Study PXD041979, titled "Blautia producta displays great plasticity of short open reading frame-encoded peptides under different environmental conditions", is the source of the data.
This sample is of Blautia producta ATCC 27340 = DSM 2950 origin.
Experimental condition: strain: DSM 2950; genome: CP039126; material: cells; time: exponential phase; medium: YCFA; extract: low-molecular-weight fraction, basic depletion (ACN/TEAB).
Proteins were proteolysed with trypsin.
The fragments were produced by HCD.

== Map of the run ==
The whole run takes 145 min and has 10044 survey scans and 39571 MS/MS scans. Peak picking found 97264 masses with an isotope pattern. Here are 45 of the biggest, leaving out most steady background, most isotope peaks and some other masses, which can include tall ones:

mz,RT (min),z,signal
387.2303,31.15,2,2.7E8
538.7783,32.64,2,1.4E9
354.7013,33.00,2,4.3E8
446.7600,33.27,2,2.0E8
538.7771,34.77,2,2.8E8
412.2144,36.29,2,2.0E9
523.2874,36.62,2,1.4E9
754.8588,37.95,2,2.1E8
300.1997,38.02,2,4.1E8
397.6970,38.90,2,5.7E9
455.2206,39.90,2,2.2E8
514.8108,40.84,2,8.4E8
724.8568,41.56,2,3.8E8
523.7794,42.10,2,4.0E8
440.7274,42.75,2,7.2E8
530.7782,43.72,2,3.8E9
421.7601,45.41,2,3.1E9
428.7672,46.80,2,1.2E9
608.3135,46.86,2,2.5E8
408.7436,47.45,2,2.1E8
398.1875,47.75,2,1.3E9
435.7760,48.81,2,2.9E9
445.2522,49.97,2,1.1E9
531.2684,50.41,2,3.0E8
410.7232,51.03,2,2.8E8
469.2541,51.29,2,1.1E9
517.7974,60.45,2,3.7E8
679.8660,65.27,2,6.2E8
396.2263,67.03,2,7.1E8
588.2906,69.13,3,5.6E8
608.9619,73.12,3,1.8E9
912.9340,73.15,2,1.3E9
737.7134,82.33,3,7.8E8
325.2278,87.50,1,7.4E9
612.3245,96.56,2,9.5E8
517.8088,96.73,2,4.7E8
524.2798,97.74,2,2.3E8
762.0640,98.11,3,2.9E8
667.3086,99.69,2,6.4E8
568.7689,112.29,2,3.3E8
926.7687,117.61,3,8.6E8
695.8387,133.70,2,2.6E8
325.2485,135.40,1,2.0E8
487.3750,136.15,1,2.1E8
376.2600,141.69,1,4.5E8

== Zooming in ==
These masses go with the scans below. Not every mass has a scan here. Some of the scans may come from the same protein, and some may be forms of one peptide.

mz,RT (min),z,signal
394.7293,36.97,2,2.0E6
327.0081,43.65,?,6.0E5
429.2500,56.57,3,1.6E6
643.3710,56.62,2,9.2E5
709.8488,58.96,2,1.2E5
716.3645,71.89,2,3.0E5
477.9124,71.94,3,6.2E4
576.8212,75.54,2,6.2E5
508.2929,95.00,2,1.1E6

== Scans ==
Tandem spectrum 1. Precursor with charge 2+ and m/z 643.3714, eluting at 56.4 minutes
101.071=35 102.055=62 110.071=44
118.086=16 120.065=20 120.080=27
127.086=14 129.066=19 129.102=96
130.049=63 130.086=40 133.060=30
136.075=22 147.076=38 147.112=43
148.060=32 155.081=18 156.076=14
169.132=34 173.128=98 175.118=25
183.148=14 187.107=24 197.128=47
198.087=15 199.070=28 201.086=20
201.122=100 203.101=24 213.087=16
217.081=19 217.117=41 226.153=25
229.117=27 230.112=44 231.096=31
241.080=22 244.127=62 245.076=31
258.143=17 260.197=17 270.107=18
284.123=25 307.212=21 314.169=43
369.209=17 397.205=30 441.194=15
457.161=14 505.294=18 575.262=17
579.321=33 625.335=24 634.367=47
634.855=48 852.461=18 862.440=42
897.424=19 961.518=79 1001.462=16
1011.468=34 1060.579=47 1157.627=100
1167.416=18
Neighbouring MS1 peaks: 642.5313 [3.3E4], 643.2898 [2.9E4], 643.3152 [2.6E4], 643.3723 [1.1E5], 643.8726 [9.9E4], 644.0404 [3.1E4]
Candidates, best first:
  KPVVDEIASSIK (99%)
From: Large ribosomal subunit protein uL10 (rplJ, A0ABX6J9X1)
Peak identities:
1157.627 y11
129.102 y1-H2O
961.518 y9
102.055 imm. E
634.855 p-NH3²⁺
1060.579 y10
634.367 p-H2O²⁺
147.112 y1
314.169 int(VVD)
862.440 y8
130.086 y1-NH3
579.321 y11²⁺
226.153 b2
307.212 b3-H2O
852.461 b8
505.294 y5
260.197 y2

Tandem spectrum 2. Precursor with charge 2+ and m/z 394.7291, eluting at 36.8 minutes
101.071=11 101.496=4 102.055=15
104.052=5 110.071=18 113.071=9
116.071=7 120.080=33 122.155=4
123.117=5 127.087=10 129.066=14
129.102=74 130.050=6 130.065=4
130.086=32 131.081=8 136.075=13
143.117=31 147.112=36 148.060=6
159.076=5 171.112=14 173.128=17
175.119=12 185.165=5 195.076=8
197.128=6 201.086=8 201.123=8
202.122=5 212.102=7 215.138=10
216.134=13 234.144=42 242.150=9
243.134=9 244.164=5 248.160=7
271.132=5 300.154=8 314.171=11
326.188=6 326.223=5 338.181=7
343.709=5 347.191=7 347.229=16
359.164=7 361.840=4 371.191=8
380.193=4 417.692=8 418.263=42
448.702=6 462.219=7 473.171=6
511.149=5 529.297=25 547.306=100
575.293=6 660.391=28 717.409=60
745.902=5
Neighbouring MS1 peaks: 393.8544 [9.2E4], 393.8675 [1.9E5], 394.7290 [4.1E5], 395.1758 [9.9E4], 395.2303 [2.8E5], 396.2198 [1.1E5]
Candidates, best first:
  AGIEALSK (99%)
From: Large ribosomal subunit protein uL10 (rplJ, A0ABX6J9X1)
Peak identities:
547.306 y5
129.102 y1-H2O
717.409 y7
418.263 y4
234.144 y2
147.112 y1
130.086 y1-NH3
143.117 int(GI-CO)
660.391 y6
529.297 y5-H2O
347.229 y3
102.055 imm. E
129.066 b2
171.112 int(GI)
216.134 y2-H2O
101.071 a2
314.171 int(IEA)
215.138 int(IE-CO)
242.150 b3
243.134 int(IE)
371.191 b4
300.154 int(GIE)
201.086 int(EA)
201.123 y4-NH3²⁺

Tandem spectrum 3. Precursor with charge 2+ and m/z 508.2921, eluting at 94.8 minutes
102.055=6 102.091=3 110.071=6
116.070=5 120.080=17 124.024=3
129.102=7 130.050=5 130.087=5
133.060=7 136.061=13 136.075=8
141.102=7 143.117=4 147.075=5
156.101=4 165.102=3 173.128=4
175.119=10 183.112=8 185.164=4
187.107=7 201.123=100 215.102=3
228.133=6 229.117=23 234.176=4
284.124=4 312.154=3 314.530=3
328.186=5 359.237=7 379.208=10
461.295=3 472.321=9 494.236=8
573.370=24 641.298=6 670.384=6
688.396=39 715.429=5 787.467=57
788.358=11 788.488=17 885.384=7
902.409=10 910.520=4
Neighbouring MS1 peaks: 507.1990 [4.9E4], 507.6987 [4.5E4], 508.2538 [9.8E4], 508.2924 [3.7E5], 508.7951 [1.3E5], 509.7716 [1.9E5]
Candidates, best first:
  DIVDTLIAR (99%)
From: Uncharacterized protein (GXM18_21420, A0ABX6JCF3)
Peak identities:
201.123 a2
787.467 y7
688.396 y6
573.370 y5
229.117 b2
175.119 y1
472.321 y4
359.237 y3
187.107 int(VD-CO)
670.384 y6-H2O
328.186 b3
215.102 int(VD)

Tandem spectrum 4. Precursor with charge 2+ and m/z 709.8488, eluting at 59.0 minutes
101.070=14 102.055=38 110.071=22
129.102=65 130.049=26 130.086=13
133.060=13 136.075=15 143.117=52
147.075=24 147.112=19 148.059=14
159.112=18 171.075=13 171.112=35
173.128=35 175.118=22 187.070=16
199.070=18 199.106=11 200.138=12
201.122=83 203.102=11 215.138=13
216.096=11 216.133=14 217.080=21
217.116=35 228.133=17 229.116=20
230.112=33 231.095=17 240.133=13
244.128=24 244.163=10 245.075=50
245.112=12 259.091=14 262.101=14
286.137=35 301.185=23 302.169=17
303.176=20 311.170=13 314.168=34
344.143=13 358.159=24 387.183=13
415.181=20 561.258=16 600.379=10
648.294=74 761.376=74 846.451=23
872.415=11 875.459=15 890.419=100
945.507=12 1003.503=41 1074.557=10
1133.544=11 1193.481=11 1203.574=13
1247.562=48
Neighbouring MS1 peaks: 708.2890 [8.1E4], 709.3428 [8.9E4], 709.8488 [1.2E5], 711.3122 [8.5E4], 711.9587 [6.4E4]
Candidates, best first:
  AVDELELSEEQR picked at isotope +1 (99%)
From: Uncharacterized protein (GXM18_21420, A0ABX6JCF3)
Peak identities:
890.419 y7
761.376 y6
648.294 y5
143.117 a2
1247.562 y10
1003.503 y8
102.055 imm. E
286.137 b3
171.112 b2
358.159 int(DEL)
175.118 y1
303.176 y2
415.181 b4
561.258 y4
101.070 imm. Q
387.183 a4
344.143 int(VDE)
872.415 y7-H2O

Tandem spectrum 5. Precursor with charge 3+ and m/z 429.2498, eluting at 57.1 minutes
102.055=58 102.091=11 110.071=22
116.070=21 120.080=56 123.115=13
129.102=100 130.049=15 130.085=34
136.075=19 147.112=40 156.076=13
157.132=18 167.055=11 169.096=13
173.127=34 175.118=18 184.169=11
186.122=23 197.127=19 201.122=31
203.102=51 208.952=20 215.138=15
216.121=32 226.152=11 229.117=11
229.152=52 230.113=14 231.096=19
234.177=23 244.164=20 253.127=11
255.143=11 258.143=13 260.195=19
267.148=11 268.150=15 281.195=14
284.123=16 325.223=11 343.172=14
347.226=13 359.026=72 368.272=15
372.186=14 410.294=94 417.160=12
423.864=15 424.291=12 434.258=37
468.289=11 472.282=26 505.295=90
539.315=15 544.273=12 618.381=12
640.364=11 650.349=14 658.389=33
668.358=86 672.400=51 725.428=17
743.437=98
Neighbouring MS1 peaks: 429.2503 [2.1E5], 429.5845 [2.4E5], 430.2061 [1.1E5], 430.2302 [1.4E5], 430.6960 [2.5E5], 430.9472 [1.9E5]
Same neutral mass as scan 1, in a different charge state. The peaks in common include scan 1's b2, y1, y2 and y5.
Candidates, best first:
  KPVVDEIASSIK (99%)
From: Large ribosomal subunit protein uL10 (rplJ, A0ABX6J9X1)
Peak identities:
129.102 y1-H2O
505.295 y5
668.358 b6
102.055 imm. E
147.112 y1
434.258 y4
130.085 y1-NH3
260.195 y2
539.315 b5
650.349 b6-H2O
347.226 y3
618.381 y6
424.291 b4
226.152 b2
325.223 b3
640.364 a6

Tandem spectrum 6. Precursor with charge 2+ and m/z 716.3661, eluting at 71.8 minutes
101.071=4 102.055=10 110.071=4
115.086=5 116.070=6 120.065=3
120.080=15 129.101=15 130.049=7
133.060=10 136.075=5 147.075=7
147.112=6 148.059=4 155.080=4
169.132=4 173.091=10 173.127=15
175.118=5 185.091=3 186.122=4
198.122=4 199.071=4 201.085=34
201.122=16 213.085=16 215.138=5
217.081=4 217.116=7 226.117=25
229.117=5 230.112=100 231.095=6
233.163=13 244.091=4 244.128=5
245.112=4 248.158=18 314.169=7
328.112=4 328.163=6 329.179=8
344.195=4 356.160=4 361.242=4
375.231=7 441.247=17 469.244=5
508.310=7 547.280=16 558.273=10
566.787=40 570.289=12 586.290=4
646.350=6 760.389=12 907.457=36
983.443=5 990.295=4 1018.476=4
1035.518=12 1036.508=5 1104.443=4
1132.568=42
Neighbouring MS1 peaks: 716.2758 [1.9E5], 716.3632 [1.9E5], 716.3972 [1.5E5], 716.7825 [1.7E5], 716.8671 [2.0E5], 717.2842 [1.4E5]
Candidates, best first:
  AEVPQFNVGDTVR (99%)
From: Large ribosomal subunit protein bL19 (rplS, A0ABX6J283)
Peak identities:
1132.568 y10
566.787 y10²⁺
907.457 y8
201.085 b2
547.280 y5
120.080 imm. F
1035.518 y9
760.389 y7
102.055 imm. E
558.273 y10-NH3²⁺
173.091 a2
375.231 y3
646.350 y6
175.118 y1
101.071 imm. Q
586.290 int(PQFNV)

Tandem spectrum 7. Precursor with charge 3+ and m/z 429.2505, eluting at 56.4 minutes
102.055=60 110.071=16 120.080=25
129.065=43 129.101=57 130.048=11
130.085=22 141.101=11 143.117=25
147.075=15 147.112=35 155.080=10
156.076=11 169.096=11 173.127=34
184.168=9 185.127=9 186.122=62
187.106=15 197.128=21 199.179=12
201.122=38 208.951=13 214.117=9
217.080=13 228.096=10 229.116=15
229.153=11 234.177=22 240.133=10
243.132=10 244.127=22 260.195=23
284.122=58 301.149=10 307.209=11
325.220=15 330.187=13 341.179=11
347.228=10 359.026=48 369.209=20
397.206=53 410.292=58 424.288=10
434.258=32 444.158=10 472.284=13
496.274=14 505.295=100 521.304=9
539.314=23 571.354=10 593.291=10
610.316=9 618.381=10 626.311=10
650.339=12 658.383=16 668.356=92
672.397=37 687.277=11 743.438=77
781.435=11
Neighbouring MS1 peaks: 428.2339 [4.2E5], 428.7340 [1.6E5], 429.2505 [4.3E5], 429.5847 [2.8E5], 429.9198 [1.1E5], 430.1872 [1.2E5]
Same neutral mass as scan 1, in a different charge state and at about the same time. The peaks in common include that scan's y1, y2 and y5.
Candidates, best first:
  KPVVDEIASSIK (99%)
From: Large ribosomal subunit protein uL10 (rplJ, A0ABX6J9X1)
Peak identities:
505.295 y5
668.356 b6
102.055 imm. E
129.101 y1-H2O
147.112 y1
434.258 y4
539.314 b5
260.195 y2
130.085 y1-NH3
325.220 b3
781.435 b7
307.209 b3-H2O
424.288 b4
347.228 y3
618.381 y6
521.304 b5-H2O

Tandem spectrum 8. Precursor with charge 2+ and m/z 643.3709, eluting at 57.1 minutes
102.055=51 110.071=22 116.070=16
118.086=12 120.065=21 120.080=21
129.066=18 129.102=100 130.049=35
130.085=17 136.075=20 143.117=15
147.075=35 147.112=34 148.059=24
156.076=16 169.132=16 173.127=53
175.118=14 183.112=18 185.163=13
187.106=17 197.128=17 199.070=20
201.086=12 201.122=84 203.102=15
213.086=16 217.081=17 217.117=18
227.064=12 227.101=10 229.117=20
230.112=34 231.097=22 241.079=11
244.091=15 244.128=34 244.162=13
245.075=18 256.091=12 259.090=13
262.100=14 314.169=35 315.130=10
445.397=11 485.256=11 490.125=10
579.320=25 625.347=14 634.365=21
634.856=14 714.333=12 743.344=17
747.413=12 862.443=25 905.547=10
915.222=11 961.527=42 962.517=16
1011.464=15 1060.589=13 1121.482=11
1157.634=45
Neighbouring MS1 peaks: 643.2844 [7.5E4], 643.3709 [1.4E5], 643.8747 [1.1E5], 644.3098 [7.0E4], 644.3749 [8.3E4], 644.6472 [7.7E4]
Same precursor as scan 1. Shared peaks include that scan's y1, y8, y9, y10, y11 and y11²⁺.
Candidates, best first:
  KPVVDEIASSIK (99%)
From: Large ribosomal subunit protein uL10 (rplJ, A0ABX6J9X1)
Peak identities:
129.102 y1-H2O
102.055 imm. E
1157.634 y11
961.527 y9
147.112 y1
862.443 y8
579.320 y11²⁺
634.365 p-H2O²⁺
130.085 y1-NH3
634.856 p-NH3²⁺
1060.589 y10
747.413 y7

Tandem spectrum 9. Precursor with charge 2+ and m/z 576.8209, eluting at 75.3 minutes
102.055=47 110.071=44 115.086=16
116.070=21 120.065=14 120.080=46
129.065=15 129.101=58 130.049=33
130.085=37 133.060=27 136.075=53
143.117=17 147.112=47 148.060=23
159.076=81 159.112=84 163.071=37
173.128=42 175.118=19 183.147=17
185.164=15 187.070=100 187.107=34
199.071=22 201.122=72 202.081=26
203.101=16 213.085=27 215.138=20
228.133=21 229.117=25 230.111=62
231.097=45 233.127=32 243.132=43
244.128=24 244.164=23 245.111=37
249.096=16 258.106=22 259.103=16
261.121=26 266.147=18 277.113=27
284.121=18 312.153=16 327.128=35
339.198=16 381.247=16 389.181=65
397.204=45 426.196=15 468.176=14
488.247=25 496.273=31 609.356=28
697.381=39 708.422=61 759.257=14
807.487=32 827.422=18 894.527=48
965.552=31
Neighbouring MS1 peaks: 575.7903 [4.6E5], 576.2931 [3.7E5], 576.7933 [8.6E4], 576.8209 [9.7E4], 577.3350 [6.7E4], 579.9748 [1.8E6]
Candidates, best first:
  DAASVVLVSYK picked at isotope +1 (99%)
From: Large ribosomal subunit protein uL10 (rplJ, A0ABX6J9X1)
Peak identities:
187.070 b2
159.076 a2
230.111 a3
708.422 y6
129.101 y1-H2O
136.075 imm. Y
894.527 y8
147.112 y1
397.204 y3
130.085 y1-NH3
327.128 b4-H2O
807.487 y7
965.552 y9
496.273 y4
609.356 y5
258.106 b3
426.196 b5-H2O

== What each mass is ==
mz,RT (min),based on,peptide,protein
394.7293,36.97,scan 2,AGIEALSK,rplJ
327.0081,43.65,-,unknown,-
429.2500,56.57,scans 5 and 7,KPVVDEIASSIK,rplJ
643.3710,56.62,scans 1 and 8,KPVVDEIASSIK,rplJ
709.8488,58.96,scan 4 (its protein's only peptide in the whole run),AVDELELSEEQR picked at isotope +1,Uncharacterized protein (A0ABX6JCF3) (rests on one peptide)
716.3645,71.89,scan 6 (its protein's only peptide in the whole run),AEVPQFNVGDTVR,rplS (rests on one peptide)
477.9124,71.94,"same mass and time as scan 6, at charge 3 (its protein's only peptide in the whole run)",AEVPQFNVGDTVR,rplS (rests on one peptide)
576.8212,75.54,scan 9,DAASVVLVSYK picked at isotope +1,rplJ
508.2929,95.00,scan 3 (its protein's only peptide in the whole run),DIVDTLIAR,Uncharacterized protein (A0ABX6JCF3) (rests on one peptide)

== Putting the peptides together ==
- Scans 1, 2, 5, 7, 8 and 9: 3 peptides of Large ribosomal subunit protein uL10 (rplJ, A0ABX6J9X1). These scans cover residues 8-30 and 120-127 of its 166 residues.
- Scans 3 and 4: 2 peptides of Uncharacterized protein (GXM18_21420, A0ABX6JCF3). These scans cover residues 155-175 of its 207 residues.